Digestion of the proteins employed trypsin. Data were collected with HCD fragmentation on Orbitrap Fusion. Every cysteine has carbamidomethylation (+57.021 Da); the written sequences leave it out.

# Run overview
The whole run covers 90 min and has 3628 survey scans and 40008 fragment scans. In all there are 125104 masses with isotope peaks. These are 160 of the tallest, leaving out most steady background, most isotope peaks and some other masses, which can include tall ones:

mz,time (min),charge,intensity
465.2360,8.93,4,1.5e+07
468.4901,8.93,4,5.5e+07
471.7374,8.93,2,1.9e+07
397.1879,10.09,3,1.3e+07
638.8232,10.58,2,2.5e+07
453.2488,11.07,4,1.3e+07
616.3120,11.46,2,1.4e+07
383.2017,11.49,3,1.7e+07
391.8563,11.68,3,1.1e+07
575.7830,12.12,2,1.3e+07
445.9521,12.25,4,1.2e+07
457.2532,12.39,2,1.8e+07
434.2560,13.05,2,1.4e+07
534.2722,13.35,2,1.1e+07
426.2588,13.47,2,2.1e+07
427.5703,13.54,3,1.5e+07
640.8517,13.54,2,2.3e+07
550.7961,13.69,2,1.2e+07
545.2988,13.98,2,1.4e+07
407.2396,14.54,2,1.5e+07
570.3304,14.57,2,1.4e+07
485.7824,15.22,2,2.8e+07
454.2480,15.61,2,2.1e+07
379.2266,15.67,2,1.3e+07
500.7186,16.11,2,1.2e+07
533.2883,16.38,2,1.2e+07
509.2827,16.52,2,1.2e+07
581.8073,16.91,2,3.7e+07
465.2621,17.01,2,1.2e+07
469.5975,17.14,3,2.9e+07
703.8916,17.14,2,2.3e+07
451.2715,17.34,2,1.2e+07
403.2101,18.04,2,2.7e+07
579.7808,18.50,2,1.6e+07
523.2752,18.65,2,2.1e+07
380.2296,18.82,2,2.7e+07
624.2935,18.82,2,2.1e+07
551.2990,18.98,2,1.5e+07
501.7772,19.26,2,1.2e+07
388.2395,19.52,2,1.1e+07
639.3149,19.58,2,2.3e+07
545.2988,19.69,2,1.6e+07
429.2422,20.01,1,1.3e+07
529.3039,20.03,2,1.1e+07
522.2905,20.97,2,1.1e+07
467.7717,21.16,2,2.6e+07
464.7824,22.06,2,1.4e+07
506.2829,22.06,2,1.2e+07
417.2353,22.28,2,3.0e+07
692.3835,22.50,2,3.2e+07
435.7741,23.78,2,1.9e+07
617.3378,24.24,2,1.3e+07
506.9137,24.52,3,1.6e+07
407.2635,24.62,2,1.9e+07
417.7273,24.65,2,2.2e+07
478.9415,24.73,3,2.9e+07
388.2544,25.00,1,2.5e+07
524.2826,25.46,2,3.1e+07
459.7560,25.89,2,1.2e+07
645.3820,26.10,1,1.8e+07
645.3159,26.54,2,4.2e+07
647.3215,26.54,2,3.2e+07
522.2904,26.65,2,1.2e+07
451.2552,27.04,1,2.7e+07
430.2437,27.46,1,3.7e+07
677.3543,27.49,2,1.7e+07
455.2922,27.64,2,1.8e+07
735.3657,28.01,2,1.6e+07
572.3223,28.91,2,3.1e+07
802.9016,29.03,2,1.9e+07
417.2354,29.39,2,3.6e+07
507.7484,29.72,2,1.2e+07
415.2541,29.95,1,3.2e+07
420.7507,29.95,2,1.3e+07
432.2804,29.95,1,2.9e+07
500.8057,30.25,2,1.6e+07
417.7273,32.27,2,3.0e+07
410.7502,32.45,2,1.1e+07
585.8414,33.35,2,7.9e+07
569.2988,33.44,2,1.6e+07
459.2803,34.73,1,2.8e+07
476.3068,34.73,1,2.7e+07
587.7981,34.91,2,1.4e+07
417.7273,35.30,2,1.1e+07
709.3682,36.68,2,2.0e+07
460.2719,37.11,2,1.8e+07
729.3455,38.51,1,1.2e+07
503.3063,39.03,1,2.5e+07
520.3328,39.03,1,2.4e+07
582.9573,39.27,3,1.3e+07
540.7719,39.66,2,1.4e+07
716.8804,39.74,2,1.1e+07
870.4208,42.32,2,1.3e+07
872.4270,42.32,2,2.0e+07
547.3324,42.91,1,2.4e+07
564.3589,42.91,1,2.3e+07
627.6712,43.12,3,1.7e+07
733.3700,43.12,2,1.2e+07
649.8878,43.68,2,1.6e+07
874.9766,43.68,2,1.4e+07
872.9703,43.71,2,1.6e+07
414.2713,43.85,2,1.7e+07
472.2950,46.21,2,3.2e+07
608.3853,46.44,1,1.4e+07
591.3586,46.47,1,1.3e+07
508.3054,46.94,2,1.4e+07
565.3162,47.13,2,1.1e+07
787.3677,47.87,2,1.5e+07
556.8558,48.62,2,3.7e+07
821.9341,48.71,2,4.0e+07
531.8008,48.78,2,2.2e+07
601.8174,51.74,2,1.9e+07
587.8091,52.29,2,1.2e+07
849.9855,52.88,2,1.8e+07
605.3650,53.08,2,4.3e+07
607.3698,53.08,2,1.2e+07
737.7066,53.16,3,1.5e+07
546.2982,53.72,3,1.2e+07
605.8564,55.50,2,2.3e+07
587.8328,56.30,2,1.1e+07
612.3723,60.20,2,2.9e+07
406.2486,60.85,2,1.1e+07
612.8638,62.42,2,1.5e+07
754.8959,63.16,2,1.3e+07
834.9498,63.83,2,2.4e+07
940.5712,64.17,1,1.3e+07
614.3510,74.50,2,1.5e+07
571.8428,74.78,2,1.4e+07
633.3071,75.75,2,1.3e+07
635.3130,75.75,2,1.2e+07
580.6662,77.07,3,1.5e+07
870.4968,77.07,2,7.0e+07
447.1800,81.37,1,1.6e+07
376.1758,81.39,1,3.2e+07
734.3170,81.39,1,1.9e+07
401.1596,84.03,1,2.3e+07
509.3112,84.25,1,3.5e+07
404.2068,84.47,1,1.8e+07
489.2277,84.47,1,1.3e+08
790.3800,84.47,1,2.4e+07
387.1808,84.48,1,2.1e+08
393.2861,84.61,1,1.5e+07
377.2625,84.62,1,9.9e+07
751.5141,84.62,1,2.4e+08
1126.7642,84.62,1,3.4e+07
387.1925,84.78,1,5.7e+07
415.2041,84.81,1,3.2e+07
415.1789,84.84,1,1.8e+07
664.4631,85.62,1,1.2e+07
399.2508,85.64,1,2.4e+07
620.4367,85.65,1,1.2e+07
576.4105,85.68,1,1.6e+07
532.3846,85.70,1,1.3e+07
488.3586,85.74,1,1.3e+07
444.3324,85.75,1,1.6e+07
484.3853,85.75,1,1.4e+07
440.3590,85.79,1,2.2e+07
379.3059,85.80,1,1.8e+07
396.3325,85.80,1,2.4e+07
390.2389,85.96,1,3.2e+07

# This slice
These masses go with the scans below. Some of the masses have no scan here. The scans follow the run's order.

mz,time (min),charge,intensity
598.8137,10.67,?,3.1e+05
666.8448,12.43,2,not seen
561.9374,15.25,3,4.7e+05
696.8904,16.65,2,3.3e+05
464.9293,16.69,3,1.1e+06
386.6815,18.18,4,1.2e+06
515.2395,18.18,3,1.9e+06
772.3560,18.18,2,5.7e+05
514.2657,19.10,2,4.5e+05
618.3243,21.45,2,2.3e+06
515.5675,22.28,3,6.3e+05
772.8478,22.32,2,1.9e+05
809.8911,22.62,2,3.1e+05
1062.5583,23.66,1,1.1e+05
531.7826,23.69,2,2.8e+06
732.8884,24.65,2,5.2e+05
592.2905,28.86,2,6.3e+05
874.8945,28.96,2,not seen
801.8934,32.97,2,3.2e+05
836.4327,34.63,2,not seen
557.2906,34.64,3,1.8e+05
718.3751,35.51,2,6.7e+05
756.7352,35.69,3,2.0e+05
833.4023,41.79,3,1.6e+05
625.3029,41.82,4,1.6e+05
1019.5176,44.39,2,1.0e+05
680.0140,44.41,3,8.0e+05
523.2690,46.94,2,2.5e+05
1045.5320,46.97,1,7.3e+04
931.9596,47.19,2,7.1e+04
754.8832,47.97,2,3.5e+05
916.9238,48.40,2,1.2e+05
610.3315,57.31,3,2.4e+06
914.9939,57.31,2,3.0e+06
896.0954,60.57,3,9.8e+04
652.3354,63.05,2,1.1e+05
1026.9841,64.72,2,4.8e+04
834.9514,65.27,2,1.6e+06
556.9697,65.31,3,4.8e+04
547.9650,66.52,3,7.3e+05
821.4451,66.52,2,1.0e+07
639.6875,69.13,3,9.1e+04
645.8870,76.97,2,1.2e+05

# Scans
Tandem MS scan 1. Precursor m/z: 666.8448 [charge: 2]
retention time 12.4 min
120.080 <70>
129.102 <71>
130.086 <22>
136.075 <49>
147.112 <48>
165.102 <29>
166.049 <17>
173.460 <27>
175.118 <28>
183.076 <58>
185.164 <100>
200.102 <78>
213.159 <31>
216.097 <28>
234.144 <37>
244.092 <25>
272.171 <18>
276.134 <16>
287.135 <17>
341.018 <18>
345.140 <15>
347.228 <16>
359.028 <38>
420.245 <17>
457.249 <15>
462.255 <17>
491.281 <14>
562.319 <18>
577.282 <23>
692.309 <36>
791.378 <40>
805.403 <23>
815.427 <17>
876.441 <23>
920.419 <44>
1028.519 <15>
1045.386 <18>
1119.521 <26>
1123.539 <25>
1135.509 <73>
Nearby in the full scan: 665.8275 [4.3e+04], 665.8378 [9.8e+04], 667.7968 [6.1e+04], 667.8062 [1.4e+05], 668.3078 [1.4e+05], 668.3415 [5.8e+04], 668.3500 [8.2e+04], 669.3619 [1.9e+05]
Assigned peaks: 147.112 [y1], 420.245 [y4], 491.281 [y5], 562.319 [y6], 805.403 [y8], 876.441 [y9], 1119.521 [y11], 213.159 [b2], 129.102 [y1-H2O], 130.086 [y1-NH3], 185.164 [a2]
Rank 1: LVDQANEAATTAK picked at isotope +1
Assignment confidence: 99%
Lower-ranked matches: none

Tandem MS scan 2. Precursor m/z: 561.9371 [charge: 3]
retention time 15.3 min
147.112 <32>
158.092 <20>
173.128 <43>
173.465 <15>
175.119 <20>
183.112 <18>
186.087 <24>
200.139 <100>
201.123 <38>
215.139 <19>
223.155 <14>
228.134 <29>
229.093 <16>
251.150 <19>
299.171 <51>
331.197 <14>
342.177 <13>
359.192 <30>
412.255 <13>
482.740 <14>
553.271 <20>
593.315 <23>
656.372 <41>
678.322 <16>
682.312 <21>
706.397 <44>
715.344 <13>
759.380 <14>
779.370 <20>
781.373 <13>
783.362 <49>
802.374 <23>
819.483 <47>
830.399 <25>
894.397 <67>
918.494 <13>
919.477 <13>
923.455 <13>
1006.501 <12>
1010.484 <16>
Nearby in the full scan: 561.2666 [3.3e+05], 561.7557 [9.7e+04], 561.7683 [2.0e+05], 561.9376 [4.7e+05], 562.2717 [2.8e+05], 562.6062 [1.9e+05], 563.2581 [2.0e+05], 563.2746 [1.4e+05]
Assigned peaks: 147.112 [y1], 359.192 [y3], 553.271 [y5], 682.312 [y6], 783.362 [y7], 251.150 [b2], 715.344 [b6], 802.374 [b7], 223.155 [a2]
Rank 1: HLFTSESVTEGHPDK
Assignment confidence: 99%
Lower-ranked matches: none

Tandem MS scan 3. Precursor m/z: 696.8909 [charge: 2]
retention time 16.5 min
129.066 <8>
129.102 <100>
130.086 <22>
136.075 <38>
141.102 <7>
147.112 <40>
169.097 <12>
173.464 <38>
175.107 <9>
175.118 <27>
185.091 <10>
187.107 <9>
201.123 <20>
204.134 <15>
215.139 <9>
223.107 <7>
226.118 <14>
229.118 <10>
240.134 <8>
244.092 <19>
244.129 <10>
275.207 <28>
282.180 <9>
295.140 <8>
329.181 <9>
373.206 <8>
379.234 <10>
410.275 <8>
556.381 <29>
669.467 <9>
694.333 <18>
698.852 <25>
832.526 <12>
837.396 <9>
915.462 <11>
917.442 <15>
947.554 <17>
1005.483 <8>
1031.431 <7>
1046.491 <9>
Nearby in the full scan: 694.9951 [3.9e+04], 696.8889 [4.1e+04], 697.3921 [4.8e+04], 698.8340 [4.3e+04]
Assigned peaks: 147.112 [y1], 275.207 [y2], 556.381 [y5], 669.467 [y6], 832.526 [y7], 947.554 [y8], 837.396 [b7], 1005.483 [b9], 129.102 [y1-H2O], 130.086 [y1-NH3], 185.091 [b2-H2O], 175.107 [a2], 282.180 [internal LPA], 410.275 [internal PAIK], 136.075 [imm. Y]
Rank 1: TTDKDYLPAIKK
Assignment confidence: 99%
Lower-ranked matches: none

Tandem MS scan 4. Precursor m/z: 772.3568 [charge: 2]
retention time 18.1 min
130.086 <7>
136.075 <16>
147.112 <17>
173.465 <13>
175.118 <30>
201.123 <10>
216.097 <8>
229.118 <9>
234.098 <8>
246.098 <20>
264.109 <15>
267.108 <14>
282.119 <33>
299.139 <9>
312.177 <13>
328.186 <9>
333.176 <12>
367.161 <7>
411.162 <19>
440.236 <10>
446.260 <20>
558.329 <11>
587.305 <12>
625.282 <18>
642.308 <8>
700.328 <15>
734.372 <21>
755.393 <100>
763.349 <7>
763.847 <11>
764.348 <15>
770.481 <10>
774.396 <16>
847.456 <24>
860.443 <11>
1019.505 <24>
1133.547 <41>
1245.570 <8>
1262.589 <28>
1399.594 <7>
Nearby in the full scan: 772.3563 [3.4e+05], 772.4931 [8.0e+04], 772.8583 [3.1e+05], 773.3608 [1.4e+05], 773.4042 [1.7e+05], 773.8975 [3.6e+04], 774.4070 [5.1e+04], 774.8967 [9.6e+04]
Assigned peaks: 175.118 [y1], 312.177 [y2], 440.236 [y3], 587.305 [y4], 734.372 [y5], 847.456 [y6], 1019.505 [y8], 1133.547 [y9], 1262.589 [y10], 700.328 [y11^2], 282.119 [b3], 411.162 [b4], 1245.570 [y10-NH3], 264.109 [b3-H2O], 763.349 [p-H2O^2], 763.847 [p-NH3^2], 201.123 [internal DI-CO], 229.118 [internal DI], 267.108 [internal HE], 764.348 [p-NH3^2 M+1]
Rank 1: GSHENGDIFFQHR
Assignment confidence: 99%
Lower-ranked matches: none

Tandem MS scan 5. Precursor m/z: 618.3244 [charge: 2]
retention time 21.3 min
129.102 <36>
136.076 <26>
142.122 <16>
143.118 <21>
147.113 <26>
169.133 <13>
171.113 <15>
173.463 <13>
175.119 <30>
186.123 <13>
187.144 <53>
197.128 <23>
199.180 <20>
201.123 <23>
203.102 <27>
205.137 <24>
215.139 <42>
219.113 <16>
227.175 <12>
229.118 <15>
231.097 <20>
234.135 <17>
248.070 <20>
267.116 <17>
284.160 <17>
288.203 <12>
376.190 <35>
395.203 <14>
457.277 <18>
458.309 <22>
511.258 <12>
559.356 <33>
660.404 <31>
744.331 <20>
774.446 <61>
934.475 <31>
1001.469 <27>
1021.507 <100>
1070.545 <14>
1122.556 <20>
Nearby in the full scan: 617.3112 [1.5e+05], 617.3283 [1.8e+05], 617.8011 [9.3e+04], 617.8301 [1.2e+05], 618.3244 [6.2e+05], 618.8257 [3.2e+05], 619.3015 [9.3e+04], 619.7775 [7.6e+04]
Assigned peaks: 175.119 [y1], 288.203 [y2], 458.309 [y4], 559.356 [y5], 660.404 [y6], 774.446 [y7], 934.475 [y8], 1021.507 [y9], 511.258 [y9^2], 1122.556 [y10], 215.139 [b2], 197.128 [b2-H2O], 284.160 [b3-H2O], 187.144 [a2], 143.118 [internal GL-CO], 171.113 [internal GL], 199.180 [internal LI-CO], 203.102 [internal TT], 227.175 [internal LI], 248.070 [internal SC]
Rank 1: LTSCNTTGLIR
Assignment confidence: 99%
Lower-ranked matches: none

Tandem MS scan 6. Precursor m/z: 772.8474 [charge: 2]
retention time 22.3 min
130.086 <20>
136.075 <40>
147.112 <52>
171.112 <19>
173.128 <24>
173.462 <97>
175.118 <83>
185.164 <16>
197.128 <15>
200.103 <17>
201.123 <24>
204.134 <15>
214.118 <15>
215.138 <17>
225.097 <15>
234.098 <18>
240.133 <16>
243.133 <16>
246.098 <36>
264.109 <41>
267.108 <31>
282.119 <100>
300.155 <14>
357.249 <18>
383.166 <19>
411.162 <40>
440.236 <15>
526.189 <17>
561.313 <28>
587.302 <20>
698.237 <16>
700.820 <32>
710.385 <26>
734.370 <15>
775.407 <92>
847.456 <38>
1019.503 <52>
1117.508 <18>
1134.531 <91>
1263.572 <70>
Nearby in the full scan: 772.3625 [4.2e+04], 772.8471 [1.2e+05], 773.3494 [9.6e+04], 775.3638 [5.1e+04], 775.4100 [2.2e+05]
Relative to scan 4, this peptide measures about 0.98 Da heavier. Recurring here: scan 4's b3, b4, y1, y3, y4, y5, y6 and y8. Moved by the same mass, divided by the ion's charge: scan 4's y9 to 1134.531, y10 to 1263.572, y11^2 to 700.820.
Assigned peaks: 175.118 [y1], 440.236 [y3], 587.302 [y4], 734.370 [y5], 847.456 [y6], 1019.503 [y8], 1134.531 [y9], 1263.572 [y10], 700.820 [y11^2], 282.119 [b3], 411.162 [b4], 526.189 [b5], 698.237 [b7], 1117.508 [y9-NH3], 264.109 [b3-H2O], 383.166 [a4], 225.097 [internal SH], 267.108 [internal HE]
Rank 1: GSHEN[Deamidated]GDIFFQHR
Assignment confidence: 99%
Lower-ranked matches: none

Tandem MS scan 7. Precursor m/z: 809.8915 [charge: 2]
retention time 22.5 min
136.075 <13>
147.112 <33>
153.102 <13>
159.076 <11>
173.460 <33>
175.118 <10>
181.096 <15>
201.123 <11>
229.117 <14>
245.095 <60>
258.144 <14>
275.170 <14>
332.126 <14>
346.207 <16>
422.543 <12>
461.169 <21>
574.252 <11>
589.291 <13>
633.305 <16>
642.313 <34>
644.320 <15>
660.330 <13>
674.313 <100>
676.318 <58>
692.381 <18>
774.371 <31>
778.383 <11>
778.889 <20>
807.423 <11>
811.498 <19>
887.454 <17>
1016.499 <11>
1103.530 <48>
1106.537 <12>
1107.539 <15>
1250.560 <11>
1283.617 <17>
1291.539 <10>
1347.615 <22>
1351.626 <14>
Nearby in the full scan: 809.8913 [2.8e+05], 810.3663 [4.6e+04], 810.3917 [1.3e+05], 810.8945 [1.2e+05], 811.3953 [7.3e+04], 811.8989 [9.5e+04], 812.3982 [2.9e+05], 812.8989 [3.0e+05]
Assigned peaks: 147.112 [y1], 275.170 [y2], 346.207 [y3], 589.291 [y5], 660.330 [y6], 774.371 [y7], 887.454 [y8], 1016.499 [y9], 1103.530 [y10], 1250.560 [y11], 1347.615 [y12], 674.313 [y12^2], 159.076 [b2], 258.144 [y2-NH3], 642.313 [y6-H2O], 1283.617 [y12-CH4SO], 245.095 [internal PM[Oxidation]], 332.126 [internal PM[Oxidation]S], 461.169 [internal PM[Oxidation]SE], 574.252 [internal PM[Oxidation]SEI]
Rank 1: TGIPM[Oxidation]SEINANEAQK
Assignment confidence: 99%
Lower-ranked matches: none

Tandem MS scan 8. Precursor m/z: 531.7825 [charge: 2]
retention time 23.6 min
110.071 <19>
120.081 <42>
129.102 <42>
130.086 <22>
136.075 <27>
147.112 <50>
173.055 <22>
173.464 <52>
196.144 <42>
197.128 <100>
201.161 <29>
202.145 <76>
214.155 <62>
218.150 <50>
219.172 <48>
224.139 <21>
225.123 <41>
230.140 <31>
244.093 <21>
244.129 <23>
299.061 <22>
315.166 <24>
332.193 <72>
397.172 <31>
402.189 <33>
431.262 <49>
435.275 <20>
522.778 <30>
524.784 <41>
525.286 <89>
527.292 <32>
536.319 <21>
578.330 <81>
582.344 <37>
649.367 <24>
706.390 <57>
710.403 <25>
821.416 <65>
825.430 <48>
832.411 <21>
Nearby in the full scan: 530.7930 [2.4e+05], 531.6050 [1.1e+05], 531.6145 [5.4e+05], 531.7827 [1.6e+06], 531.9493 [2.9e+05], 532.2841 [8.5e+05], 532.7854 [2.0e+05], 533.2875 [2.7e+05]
Assigned peaks: 147.112 [y1], 218.150 [y2], 332.193 [y3], 431.262 [y4], 578.330 [y5], 649.367 [y6], 706.390 [y7], 821.416 [y8], 129.102 [y1-H2O], 130.086 [y1-NH3], 315.166 [y3-NH3], 224.139 [b2-H2O], 225.123 [b2-NH3], 397.172 [b4-NH3], 214.155 [a2], 522.778 [p-H2O^2], 173.055 [internal DG], 244.093 [internal DGA], 120.081 [imm. F]
Rank 1: QLDGAFVNAK
Assignment confidence: 99%
Lower-ranked matches: none

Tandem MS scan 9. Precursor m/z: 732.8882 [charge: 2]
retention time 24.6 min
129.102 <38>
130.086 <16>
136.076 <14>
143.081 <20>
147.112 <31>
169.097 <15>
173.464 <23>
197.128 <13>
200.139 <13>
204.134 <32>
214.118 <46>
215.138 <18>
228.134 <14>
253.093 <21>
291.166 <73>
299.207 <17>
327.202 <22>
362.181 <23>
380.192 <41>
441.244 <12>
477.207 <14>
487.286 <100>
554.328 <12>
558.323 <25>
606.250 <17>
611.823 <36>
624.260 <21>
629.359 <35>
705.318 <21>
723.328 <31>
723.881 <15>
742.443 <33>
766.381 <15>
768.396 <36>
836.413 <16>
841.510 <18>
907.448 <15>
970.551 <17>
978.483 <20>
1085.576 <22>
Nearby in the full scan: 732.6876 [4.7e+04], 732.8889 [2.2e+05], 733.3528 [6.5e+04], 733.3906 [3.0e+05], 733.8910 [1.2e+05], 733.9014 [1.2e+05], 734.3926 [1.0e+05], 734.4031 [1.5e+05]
Assigned peaks: 147.112 [y1], 204.134 [y2], 291.166 [y3], 487.286 [y5], 558.323 [y6], 629.359 [y7], 742.443 [y8], 841.510 [y9], 970.551 [y10], 1085.576 [y11], 611.823 [y12^2], 380.192 [b3], 624.260 [b5], 723.328 [b6], 836.413 [b7], 907.448 [b8], 978.483 [b9], 129.102 [y1-H2O], 130.086 [y1-NH3], 362.181 [b3-H2O], 477.207 [b4-H2O], 606.250 [b5-H2O], 705.318 [b6-H2O], 215.138 [a2], 723.881 [p-H2O^2], 143.081 [internal AA], 169.097 [internal AP], 197.128 [internal PV], 253.093 [internal HD]
Rank 1: ELHDEVIAAPVSGK
Assignment confidence: 99%
Lower-ranked matches: none

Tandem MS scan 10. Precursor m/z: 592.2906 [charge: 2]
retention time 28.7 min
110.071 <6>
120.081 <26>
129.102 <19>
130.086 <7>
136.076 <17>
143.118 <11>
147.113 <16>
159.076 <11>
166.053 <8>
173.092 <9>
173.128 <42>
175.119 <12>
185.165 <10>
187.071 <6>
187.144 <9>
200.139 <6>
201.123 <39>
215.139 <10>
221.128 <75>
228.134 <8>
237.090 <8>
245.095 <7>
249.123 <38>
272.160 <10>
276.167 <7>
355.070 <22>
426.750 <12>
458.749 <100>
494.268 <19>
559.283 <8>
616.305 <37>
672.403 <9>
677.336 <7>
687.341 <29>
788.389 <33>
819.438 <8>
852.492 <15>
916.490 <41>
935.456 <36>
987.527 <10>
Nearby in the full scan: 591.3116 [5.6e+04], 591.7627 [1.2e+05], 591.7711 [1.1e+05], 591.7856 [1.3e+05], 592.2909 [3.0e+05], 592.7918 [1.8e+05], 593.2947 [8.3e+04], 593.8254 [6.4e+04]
Assigned peaks: 175.119 [y1], 276.167 [y2], 559.283 [y5], 616.305 [y6], 687.341 [y7], 788.389 [y8], 935.456 [y9], 249.123 [b2], 221.128 [a2], 120.081 [imm. F]
Rank 1: TFFTAGGPETR
Assignment confidence: 99%
Lower-ranked matches: none

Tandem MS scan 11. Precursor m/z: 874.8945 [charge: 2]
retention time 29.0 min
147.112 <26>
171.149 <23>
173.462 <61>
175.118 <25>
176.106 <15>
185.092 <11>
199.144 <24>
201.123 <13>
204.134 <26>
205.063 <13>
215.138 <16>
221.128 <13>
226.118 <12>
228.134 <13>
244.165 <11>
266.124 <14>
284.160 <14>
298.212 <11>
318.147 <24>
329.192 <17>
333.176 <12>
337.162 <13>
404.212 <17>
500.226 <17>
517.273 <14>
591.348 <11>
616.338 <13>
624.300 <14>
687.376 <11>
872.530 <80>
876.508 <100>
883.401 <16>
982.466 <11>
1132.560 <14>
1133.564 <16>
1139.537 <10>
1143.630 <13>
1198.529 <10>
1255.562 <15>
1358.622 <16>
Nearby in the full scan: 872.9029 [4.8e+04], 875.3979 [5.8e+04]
Assigned peaks: 147.112 [y1], 204.134 [y2], 333.176 [y3], 404.212 [y4], 883.401 [y8], 982.466 [y9], 1198.529 [y11], 1255.562 [y12], 318.147 [b3-H2O], 221.128 [a2]
Rank 1: FTSGTGSEVQM[Oxidation]GFAEGK
Assignment confidence: 99%
Lower-ranked matches: none

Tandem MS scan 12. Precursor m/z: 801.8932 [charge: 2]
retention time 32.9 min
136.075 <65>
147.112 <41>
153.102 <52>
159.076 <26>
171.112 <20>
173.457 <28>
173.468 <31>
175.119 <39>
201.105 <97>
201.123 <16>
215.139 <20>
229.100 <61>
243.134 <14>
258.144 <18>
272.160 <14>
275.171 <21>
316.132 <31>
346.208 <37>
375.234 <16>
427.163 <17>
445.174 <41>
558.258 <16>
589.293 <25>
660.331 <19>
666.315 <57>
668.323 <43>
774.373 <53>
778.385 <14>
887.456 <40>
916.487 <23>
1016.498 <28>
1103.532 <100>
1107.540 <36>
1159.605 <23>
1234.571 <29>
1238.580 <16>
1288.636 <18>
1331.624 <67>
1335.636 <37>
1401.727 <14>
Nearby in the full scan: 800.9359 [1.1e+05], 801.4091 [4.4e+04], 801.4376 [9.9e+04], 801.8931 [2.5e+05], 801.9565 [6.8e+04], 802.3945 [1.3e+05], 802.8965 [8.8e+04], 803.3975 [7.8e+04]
Compared with scan 7, the neutral mass is about 16.00 Da lighter. Recurring here: scan 7's y2, y3, y5, y6, y7, y8, y9 and y10. Moved by the same mass, divided by the ion's charge: scan 7's y11 to 1234.571, y12 to 1331.624, y12^2 to 666.315.
Assigned peaks: 147.112 [y1], 275.171 [y2], 346.208 [y3], 589.293 [y5], 660.331 [y6], 774.373 [y7], 887.456 [y8], 1016.498 [y9], 1103.532 [y10], 1234.571 [y11], 1331.624 [y12], 666.315 [y12^2], 159.076 [b2], 272.160 [b3], 258.144 [y2-NH3], 171.112 [internal GI], 201.105 [internal PM-CO], 215.139 [internal EI-CO], 229.100 [internal PM], 243.134 [internal EI], 316.132 [internal PMS], 445.174 [internal PMSE], 558.258 [internal PMSEI]
Rank 1: TGIPMSEINANEAQK
Assignment confidence: 99%
Lower-ranked matches: none

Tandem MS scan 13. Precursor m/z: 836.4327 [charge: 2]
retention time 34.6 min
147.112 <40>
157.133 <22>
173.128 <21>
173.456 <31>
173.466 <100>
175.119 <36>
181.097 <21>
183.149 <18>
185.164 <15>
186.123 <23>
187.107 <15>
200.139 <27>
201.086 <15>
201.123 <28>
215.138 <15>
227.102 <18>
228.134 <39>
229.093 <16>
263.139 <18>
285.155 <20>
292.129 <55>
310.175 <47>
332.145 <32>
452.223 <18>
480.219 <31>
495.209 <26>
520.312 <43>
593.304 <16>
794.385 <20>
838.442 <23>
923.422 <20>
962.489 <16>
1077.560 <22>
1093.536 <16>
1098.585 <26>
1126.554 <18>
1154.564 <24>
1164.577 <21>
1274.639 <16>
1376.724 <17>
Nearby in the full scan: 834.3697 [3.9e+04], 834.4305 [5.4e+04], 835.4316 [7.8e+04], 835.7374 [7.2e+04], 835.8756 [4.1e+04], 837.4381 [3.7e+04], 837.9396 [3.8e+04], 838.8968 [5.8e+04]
Assigned peaks: 147.112 [y1], 310.175 [y2], 520.312 [y4], 1077.560 [y9], 228.134 [b2], 480.219 [b4], 593.304 [b5], 923.422 [b8], 200.139 [a2], 452.223 [a4]
Rank 1: VQDHITNDINPLYK picked at isotope +2
Assignment confidence: 99%
Lower-ranked matches: none

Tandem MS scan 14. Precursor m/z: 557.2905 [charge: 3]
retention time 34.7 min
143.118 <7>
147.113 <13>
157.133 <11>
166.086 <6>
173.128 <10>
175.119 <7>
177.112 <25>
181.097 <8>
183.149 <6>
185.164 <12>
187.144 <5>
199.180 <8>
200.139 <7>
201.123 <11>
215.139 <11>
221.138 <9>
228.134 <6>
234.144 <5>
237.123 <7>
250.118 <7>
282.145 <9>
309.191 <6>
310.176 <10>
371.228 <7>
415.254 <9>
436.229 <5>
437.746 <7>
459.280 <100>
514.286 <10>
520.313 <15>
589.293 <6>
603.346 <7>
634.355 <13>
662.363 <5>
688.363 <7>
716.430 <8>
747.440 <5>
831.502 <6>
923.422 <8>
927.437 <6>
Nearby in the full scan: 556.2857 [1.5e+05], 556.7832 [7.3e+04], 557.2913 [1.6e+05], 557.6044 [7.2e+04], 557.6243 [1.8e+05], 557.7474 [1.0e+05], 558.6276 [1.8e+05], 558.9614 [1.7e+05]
Assigned peaks: 147.113 [y1], 310.176 [y2], 520.313 [y4], 634.355 [y5], 747.440 [y6], 228.134 [b2], 923.422 [b8], 200.139 [a2]
Rank 1: VQDHITNDINPLYK
Assignment confidence: 90%
Lower-ranked matches: none

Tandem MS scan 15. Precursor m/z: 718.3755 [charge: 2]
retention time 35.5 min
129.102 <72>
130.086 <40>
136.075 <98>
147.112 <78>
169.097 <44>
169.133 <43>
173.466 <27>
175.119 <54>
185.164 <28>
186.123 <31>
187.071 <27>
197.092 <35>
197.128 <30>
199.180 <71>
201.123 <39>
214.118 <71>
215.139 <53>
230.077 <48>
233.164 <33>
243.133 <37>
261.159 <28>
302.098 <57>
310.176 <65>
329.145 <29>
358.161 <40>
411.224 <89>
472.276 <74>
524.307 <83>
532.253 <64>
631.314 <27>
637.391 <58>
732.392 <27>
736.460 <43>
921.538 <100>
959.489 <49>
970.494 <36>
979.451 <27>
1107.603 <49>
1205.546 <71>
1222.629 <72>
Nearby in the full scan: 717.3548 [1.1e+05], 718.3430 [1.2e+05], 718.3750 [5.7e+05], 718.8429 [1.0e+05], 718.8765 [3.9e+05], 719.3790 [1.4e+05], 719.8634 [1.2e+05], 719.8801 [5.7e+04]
Assigned peaks: 147.112 [y1], 310.176 [y2], 411.224 [y3], 524.307 [y4], 637.391 [y5], 736.460 [y6], 921.538 [y8], 1107.603 [y10], 1222.629 [y11], 214.118 [b2], 329.145 [b3], 129.102 [y1-H2O], 130.086 [y1-NH3], 197.092 [b2-NH3], 186.123 [a2], 187.071 [internal GE], 197.128 [internal LT-H2O], 215.139 [internal LT], 230.077 [internal ND], 302.098 [internal DGE], 136.075 [imm. Y]
Rank 1: VNDGEGQVLLTYK
Assignment confidence: 99%
Lower-ranked matches: none

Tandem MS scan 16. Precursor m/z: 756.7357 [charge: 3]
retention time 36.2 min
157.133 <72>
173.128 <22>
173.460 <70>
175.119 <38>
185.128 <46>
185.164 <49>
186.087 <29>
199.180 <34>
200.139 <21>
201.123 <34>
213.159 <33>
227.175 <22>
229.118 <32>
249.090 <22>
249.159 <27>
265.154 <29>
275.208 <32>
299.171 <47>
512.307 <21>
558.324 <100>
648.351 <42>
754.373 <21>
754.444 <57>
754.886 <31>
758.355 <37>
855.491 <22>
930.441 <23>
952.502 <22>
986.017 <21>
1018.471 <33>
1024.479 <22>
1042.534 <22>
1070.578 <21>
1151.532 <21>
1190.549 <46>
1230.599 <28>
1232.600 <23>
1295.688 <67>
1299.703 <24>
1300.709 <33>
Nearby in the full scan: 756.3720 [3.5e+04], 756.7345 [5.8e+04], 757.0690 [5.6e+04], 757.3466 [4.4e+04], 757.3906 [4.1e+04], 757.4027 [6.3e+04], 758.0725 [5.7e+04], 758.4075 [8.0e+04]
Assigned peaks: 275.208 [y2], 558.324 [y5], 754.444 [y7], 855.491 [y8], 1070.578 [y10], 1295.688 [y12], 648.351 [y12^2], 1042.534 [y19^2], 185.128 [b2], 299.171 [b3], 157.133 [a2]
Rank 1: LANAELTM[Oxidation]IPQNTTPVPADKK
Assignment confidence: 90%
Lower-ranked matches: none

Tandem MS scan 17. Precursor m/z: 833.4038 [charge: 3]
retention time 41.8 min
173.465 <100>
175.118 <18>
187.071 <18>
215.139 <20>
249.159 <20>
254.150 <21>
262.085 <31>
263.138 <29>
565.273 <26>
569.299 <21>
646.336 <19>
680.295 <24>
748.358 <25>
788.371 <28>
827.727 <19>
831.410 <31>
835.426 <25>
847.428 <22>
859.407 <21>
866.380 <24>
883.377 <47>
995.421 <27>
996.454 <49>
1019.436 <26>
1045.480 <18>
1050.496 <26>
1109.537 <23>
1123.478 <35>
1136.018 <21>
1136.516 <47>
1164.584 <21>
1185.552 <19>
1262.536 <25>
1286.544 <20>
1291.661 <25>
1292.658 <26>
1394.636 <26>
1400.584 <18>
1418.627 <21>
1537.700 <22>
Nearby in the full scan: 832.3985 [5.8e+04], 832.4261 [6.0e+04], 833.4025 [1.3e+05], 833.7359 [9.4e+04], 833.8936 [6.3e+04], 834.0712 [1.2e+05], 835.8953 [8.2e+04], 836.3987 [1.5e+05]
Assigned peaks: 788.371 [y7], 859.407 [y8], 1019.436 [y9], 1262.536 [y11], 1418.627 [y13], 569.299 [b11^2], 827.727 [p-NH3^3]
Rank 1: EVKDISGLTHGVGWCAPQQGACK
Assignment confidence: 90%
Lower-ranked matches: none

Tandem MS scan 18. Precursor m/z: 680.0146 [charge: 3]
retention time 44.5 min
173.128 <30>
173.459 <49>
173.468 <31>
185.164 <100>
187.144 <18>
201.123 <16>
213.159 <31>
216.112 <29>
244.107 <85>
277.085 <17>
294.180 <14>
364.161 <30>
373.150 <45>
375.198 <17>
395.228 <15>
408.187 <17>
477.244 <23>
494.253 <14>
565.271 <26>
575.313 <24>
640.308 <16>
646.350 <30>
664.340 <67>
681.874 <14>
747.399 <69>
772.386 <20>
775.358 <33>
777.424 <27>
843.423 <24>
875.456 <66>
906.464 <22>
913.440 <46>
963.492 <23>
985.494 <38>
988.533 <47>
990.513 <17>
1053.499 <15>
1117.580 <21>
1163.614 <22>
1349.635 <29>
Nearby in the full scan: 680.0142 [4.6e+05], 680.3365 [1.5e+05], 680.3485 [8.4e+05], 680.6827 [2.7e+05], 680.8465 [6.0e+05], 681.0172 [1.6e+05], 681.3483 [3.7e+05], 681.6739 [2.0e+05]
Assigned peaks: 294.180 [y2], 395.228 [y3], 772.386 [y6], 843.423 [y7], 1349.635 [y11], 913.440 [y15^2], 213.159 [b2], 185.164 [a2], 364.161 [internal PEH], 477.244 [internal PEHI], 640.308 [internal PEHIY]
Rank 1: IVPEHIYSQQADVYTFK
Assignment confidence: 90%
Lower-ranked matches: none
Looks chimeric with: HGLEQVIEM[Oxidation]PLNADEQAK [z=3] - 565.271 [b5], 664.340 [b6], 775.358 [y7], 777.424 [b7], 906.464 [b8], 985.494 [y9], 1053.499 [b9]

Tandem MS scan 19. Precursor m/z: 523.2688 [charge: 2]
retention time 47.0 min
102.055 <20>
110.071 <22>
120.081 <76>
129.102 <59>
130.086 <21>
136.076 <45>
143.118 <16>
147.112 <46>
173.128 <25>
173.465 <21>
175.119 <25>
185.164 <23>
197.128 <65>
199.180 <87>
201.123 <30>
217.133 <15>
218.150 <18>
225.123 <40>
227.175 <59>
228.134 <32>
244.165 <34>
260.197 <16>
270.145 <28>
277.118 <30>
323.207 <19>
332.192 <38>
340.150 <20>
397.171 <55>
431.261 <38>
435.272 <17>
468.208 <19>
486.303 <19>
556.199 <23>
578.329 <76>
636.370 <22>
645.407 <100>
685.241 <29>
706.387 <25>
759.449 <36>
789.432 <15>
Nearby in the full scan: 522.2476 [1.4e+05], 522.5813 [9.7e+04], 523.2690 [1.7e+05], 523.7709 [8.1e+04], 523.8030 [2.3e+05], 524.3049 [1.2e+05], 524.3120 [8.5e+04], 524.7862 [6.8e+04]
Compared with scan 8, this peptide measures about 17.03 Da lighter. Recurring here: scan 8's y1, y2, y3, y4, y5 and y7.
Assigned peaks: 147.112 [y1], 218.150 [y2], 332.192 [y3], 431.261 [y4], 578.329 [y5], 706.387 [y7], 225.123 [b2], 340.150 [b3], 397.171 [b4], 468.208 [b5], 129.102 [y1-H2O], 130.086 [y1-NH3], 201.123 [y2-NH3], 197.128 [a2], 120.081 [imm. F]
Rank 1: [Gln->pyro-Glu]-QLDGAFVNAK
Assignment confidence: 99%
Lower-ranked matches: none

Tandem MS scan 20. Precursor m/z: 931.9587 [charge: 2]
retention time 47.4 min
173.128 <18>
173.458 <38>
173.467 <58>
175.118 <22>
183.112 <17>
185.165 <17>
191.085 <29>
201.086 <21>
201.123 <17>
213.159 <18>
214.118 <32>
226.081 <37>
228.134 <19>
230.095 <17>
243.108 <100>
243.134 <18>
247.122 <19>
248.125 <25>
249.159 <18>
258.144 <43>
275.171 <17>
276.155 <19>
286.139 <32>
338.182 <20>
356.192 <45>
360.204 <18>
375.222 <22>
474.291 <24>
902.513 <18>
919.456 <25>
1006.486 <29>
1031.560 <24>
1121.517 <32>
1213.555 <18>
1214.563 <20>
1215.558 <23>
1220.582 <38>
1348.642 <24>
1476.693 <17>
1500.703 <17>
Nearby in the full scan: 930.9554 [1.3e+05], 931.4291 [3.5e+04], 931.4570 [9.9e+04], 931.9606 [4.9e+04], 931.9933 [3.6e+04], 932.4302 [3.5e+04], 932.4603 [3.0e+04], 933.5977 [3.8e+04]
Assigned peaks: -
Rank 1: no confident match

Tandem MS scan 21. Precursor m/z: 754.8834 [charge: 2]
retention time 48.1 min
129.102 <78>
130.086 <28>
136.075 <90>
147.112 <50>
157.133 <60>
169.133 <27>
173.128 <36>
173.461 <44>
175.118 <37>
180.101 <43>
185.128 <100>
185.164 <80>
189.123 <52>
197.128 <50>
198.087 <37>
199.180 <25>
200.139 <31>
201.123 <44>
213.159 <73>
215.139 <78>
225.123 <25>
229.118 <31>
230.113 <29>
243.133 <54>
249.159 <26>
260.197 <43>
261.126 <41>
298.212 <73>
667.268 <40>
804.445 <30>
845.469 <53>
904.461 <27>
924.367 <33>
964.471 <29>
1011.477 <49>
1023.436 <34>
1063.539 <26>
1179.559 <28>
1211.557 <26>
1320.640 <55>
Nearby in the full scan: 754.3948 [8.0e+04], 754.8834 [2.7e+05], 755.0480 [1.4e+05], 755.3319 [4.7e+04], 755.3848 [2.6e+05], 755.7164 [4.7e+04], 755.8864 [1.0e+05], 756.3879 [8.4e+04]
Assigned peaks: 189.123 [y2], 1211.557 [y12], 185.128 [b2], 298.212 [b3], 964.471 [b9], 1063.539 [b10], 1320.640 [b13], 157.133 [a2]
Rank 1: LAIVGDEHEVGAELG
Assignment confidence: 65%
Lower-ranked matches: LALVGDEHEVGAELG 25%
Mass alone cannot separate the I and L versions.

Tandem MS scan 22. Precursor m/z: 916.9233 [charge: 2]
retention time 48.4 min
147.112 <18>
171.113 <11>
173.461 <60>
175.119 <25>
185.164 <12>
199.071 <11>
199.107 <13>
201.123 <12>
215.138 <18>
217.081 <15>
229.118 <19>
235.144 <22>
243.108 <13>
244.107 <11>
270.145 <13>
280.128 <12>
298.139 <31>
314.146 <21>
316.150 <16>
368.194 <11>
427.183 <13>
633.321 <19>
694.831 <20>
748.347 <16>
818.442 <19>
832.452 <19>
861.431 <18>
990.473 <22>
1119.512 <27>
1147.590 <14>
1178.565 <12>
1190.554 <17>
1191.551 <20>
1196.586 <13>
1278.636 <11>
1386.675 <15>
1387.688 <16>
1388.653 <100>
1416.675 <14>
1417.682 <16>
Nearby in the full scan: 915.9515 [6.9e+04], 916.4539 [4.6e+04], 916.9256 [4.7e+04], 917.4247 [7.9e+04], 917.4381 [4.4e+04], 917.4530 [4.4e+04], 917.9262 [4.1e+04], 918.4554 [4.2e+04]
Assigned peaks: 175.119 [y1], 633.321 [y5], 748.347 [y6], 861.431 [y7], 990.473 [y8], 1119.512 [y9], 1190.554 [y10], 1388.653 [y12], 694.831 [y12^2], 217.081 [b2], 316.150 [b3], 199.071 [b2-H2O], 298.139 [b3-H2O], 427.183 [b4-H2O], 171.113 [internal PT-CO], 199.107 [internal PT], 201.123 [internal VE-CO], 229.118 [internal VE], 270.145 [internal PTA], 1191.551 [y10 M+1]
Rank 1: ESVEPTAEEIDSEIER
Assignment confidence: 99%
Lower-ranked matches: none

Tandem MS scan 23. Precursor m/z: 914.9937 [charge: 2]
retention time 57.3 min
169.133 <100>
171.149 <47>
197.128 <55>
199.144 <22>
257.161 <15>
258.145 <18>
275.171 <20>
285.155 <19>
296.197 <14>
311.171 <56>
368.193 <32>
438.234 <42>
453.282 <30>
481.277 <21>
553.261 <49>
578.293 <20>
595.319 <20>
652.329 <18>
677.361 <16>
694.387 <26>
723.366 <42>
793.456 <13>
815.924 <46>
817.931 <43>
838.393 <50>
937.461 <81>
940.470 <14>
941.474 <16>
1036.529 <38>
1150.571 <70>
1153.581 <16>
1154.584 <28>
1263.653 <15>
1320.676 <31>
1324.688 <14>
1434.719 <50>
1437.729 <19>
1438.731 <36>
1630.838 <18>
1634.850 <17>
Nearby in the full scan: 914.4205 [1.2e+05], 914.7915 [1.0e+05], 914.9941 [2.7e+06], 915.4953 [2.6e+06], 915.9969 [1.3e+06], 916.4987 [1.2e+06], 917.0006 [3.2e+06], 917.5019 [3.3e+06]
Assigned peaks: 275.171 [y2], 438.234 [y3], 553.261 [y4], 652.329 [y5], 723.366 [y6], 838.393 [y7], 937.461 [y8], 1036.529 [y9], 1150.571 [y10], 1263.653 [y11], 1320.676 [y12], 1434.719 [y13], 1630.838 [y15], 815.924 [y15^2], 199.144 [b2], 296.197 [b3], 793.456 [b8], 257.161 [y2-H2O], 258.145 [y2-NH3], 171.149 [a2], 169.133 [internal VP-CO], 197.128 [internal VP], 285.155 [internal NGL], 311.171 [internal PVN], 368.193 [internal PVNG], 481.277 [internal PVNGL], 595.319 [internal PVNGLN]
Rank 1: VVPVNGLNVVDAVDYQK
Assignment confidence: 99%
Lower-ranked matches: none

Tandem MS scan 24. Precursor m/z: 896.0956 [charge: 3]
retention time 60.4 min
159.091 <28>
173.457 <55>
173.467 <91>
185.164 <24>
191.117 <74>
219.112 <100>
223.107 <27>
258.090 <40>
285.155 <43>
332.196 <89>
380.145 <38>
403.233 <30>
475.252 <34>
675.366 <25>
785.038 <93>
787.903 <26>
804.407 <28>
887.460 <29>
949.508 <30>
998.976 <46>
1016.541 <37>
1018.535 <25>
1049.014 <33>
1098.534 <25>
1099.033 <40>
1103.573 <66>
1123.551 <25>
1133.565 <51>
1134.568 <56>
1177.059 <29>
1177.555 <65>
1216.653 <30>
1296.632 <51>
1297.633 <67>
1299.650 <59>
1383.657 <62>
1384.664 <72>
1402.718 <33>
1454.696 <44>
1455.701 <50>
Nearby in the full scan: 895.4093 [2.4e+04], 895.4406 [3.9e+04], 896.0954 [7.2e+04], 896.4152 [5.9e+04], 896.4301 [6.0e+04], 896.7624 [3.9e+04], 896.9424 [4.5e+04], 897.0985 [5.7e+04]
Assigned peaks: 887.460 [y7], 998.976 [y19^2], 1177.059 [y22^2], 785.038 [y22^3], 1177.555 [b23^2], 159.091 [imm. W]
Rank 1: YGIPCVGFGPGAESQAHAPNE[Methyl]VTWK
Assignment confidence: 35%
Lower-ranked matches: none

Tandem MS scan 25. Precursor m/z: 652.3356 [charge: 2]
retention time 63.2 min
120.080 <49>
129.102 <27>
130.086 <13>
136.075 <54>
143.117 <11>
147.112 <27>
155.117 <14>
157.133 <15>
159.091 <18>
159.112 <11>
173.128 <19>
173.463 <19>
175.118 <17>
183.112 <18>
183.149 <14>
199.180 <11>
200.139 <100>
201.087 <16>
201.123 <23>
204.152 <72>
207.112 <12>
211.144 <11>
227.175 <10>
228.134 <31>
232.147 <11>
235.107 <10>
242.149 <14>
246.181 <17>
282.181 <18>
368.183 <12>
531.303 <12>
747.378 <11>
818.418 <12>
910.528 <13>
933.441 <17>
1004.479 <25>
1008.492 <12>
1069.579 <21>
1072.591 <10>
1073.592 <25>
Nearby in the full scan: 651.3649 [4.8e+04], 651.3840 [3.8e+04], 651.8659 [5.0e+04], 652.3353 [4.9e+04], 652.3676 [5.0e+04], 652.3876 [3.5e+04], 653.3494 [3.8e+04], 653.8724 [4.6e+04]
Assigned peaks: 175.118 [y1], 531.303 [y4], 747.378 [y6], 818.418 [y7], 933.441 [y8], 1004.479 [y9], 201.123 [b2], 183.112 [b2-H2O], 282.181 [b3-H2O], 173.128 [a2], 159.091 [imm. W]
Rank 1: ISVADATDWLGR
Assignment confidence: 99%
Lower-ranked matches: none

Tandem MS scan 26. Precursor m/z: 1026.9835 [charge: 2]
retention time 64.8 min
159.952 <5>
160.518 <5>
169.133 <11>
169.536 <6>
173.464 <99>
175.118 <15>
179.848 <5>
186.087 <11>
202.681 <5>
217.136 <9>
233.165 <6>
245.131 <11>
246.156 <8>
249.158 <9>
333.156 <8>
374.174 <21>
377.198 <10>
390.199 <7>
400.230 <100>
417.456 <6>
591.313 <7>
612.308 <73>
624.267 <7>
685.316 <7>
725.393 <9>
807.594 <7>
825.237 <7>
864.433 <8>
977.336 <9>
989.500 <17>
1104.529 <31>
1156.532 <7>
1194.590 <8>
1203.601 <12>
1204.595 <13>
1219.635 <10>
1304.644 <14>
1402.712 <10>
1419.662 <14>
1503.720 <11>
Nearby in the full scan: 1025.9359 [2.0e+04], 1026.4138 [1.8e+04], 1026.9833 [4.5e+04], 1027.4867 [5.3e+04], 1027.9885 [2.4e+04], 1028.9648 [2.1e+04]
Assigned peaks: -
Rank 1: none found

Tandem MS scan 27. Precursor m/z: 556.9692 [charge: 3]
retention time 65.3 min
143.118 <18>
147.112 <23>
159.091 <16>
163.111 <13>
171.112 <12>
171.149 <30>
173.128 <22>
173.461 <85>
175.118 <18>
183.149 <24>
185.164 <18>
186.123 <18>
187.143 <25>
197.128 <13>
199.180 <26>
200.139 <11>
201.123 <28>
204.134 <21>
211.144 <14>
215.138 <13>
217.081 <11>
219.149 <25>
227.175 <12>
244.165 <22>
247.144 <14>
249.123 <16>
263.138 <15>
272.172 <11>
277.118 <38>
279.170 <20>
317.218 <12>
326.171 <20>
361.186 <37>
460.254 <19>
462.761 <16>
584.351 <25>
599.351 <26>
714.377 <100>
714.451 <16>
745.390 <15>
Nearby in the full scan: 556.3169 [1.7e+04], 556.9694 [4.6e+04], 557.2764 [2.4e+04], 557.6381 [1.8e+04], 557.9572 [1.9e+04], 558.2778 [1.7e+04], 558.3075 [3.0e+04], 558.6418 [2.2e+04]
Assigned peaks: 147.112 [y1], 204.134 [y2], 317.218 [y3], 599.351 [y7], 714.377 [y8], 462.761 [y10^2], 247.144 [b2], 361.186 [b3], 460.254 [b4], 745.390 [b7], 186.123 [y2-H2O], 219.149 [a2], 326.171 [internal DPI]
Rank 1: VFNVLGDPIDGGPALGK
Assignment confidence: 99%
Lower-ranked matches: none

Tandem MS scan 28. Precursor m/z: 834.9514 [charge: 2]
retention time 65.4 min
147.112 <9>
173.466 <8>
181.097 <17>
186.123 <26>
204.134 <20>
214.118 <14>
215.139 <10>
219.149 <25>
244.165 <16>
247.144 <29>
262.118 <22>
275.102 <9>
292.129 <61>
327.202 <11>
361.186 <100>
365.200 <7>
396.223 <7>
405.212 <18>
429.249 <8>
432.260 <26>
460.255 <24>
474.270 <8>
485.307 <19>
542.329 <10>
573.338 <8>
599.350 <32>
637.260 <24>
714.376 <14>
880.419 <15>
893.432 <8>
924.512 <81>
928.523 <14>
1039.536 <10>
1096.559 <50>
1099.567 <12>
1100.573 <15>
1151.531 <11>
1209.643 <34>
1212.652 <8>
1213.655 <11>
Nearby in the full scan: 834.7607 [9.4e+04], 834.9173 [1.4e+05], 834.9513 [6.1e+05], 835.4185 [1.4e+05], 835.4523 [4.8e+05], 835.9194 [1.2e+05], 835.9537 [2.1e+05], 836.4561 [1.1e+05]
Same neutral mass as scan 27, at another charge and at about the same time. The peaks in common include scan 27's b2, b3, b4, y1, y2, y7 and y8.
Assigned peaks: 147.112 [y1], 204.134 [y2], 485.307 [y5], 542.329 [y6], 599.350 [y7], 714.376 [y8], 924.512 [y10], 1039.536 [y11], 1096.559 [y12], 1209.643 [y13], 247.144 [b2], 361.186 [b3], 460.255 [b4], 573.338 [b5], 186.123 [y2-H2O], 219.149 [a2], 432.260 [a4], 214.118 [internal NV], 262.118 [internal FN], 327.202 [internal NVL], 474.270 [internal FNVL]
Rank 1: VFNVLGDPIDGGPALGK
Assignment confidence: 99%
Lower-ranked matches: none

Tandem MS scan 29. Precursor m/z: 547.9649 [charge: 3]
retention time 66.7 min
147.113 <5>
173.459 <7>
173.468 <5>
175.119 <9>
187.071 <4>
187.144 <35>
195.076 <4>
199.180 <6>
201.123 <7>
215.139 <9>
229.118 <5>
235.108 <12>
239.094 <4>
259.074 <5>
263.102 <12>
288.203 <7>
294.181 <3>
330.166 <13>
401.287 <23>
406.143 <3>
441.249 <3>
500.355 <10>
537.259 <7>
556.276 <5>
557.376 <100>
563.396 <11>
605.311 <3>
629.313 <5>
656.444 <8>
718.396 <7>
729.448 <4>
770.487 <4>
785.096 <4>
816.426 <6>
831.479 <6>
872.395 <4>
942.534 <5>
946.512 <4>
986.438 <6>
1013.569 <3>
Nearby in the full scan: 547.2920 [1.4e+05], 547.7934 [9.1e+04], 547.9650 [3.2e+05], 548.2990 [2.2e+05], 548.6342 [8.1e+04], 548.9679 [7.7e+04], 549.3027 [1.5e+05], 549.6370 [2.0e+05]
Assigned peaks: 175.119 [y1], 288.203 [y2], 401.287 [y3], 500.355 [y4], 557.376 [y5], 656.444 [y6], 770.487 [y7], 942.534 [y9], 1013.569 [y10], 215.139 [b2], 330.166 [b3], 629.313 [b6], 872.395 [b9], 986.438 [b10], 187.144 [a2], 187.071 [internal GE], 201.123 [internal LD-CO], 229.118 [internal LD]
Rank 1: TLDLGEAGDNVGVLLR
Assignment confidence: 99%
Lower-ranked matches: none

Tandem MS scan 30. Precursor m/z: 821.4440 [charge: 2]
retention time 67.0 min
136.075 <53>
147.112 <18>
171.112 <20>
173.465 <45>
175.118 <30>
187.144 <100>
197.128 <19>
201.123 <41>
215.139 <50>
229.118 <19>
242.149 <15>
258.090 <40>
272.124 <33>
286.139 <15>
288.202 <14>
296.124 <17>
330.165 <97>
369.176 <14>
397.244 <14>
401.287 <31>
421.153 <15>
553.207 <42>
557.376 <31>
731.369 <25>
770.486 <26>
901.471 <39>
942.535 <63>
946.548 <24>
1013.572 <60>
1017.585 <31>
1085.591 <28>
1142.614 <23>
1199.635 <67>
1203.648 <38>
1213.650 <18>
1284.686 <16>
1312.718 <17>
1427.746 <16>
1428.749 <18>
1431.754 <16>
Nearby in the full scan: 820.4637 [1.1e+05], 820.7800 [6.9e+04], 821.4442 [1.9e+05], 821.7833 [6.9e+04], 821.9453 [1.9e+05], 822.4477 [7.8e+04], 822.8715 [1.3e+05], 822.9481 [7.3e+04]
The same neutral mass as scan 29, in a different charge state and at about the same time. Shared peaks include that scan's b3, y1, y2, y3, y5, y7, y9 and y10.
Assigned peaks: 175.118 [y1], 288.202 [y2], 401.287 [y3], 557.376 [y5], 770.486 [y7], 942.535 [y9], 1013.572 [y10], 1142.614 [y11], 1199.635 [y12], 1312.718 [y13], 1427.746 [y14], 215.139 [b2], 330.165 [b3], 197.128 [b2-H2O], 187.144 [a2], 171.112 [internal LG], 201.123 [internal LD-CO], 229.118 [internal LD], 286.139 [internal DLG], 1428.749 [y14 M+1]
Rank 1: TLDLGEAGDNVGVLLR
Assignment confidence: 99%
Lower-ranked matches: none

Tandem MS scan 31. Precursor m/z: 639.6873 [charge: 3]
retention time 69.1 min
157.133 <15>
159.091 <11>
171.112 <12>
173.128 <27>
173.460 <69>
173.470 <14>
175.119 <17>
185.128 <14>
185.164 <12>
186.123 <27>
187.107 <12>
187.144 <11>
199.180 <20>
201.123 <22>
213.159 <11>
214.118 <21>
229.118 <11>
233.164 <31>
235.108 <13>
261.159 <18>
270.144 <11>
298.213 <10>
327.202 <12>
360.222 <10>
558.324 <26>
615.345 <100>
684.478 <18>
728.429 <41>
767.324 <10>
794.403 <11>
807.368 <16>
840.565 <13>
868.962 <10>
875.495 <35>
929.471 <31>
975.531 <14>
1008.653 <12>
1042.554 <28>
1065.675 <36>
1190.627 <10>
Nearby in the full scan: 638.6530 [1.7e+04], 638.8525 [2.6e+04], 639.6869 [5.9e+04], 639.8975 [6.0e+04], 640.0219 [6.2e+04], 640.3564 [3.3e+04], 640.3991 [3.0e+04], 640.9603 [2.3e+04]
Assigned peaks: 360.222 [y4], 558.324 [y6], 615.345 [y7], 728.429 [y8], 875.495 [y9], 929.471 [b9], 1042.554 [b10], 186.123 [y2-H2O], 187.107 [y2-NH3], 214.118 [internal GVG]
Rank 1: DPSKPIGSFLFLGPTGVGK
Assignment confidence: 90%
Lower-ranked matches: none

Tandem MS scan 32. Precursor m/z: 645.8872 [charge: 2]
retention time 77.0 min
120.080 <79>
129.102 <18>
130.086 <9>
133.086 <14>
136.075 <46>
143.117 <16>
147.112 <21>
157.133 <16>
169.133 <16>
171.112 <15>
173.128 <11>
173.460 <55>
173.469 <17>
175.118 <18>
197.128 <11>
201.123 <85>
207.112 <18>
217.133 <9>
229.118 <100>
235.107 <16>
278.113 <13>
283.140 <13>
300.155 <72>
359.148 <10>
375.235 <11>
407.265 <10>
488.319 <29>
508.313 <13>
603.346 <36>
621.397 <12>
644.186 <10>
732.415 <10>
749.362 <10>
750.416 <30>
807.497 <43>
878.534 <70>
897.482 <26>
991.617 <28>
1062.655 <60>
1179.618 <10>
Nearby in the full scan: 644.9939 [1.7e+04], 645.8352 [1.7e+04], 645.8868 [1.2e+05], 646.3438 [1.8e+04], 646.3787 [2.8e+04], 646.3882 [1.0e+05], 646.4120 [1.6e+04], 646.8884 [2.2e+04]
Assigned peaks: -
Rank 1: no peptide assigned

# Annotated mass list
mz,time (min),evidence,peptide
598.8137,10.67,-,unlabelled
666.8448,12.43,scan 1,LVDQANEAATTAK picked at isotope +1
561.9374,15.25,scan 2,HLFTSESVTEGHPDK
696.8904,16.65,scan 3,TTDKDYLPAIKK
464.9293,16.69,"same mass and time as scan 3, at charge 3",TTDKDYLPAIKK
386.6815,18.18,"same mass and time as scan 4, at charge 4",GSHENGDIFFQHR
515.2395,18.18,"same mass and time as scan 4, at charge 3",GSHENGDIFFQHR
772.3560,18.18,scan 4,GSHENGDIFFQHR
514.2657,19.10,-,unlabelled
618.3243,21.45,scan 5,LTSCNTTGLIR
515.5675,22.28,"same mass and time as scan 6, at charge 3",GSHEN[Deamidated]GDIFFQHR
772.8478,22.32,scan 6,GSHEN[Deamidated]GDIFFQHR
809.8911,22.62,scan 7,TGIPM[Oxidation]SEINANEAQK
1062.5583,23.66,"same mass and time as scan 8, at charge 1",QLDGAFVNAK
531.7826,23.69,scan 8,QLDGAFVNAK
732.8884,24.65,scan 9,ELHDEVIAAPVSGK
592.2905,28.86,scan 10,TFFTAGGPETR
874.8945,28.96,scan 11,FTSGTGSEVQM[Oxidation]GFAEGK
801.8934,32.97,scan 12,TGIPMSEINANEAQK
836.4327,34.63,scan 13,VQDHITNDINPLYK picked at isotope +2
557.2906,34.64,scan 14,VQDHITNDINPLYK
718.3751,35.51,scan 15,VNDGEGQVLLTYK
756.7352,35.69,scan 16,LANAELTM[Oxidation]IPQNTTPVPADKK
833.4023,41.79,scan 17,EVKDISGLTHGVGWCAPQQGACK
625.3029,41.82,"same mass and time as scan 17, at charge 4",EVKDISGLTHGVGWCAPQQGACK
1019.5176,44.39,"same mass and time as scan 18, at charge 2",IVPEHIYSQQADVYTFK
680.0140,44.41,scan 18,IVPEHIYSQQADVYTFK
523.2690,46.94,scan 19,[Gln->pyro-Glu]-QLDGAFVNAK
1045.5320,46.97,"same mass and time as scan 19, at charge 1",[Gln->pyro-Glu]-QLDGAFVNAK
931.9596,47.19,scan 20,unlabelled
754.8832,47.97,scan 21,LAIVGDEHEVGAELG (I or L uncertain)
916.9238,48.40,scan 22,ESVEPTAEEIDSEIER
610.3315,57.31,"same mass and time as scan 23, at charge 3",VVPVNGLNVVDAVDYQK
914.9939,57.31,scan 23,VVPVNGLNVVDAVDYQK
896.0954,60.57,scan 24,YGIPCVGFGPGAESQAHAPNE[Methyl]VTWK (only a guess)
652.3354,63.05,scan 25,ISVADATDWLGR
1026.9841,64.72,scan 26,unlabelled
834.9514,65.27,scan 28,VFNVLGDPIDGGPALGK
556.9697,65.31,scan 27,VFNVLGDPIDGGPALGK
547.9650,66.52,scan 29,TLDLGEAGDNVGVLLR
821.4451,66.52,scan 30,TLDLGEAGDNVGVLLR
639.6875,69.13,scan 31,DPSKPIGSFLFLGPTGVGK
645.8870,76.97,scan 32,unlabelled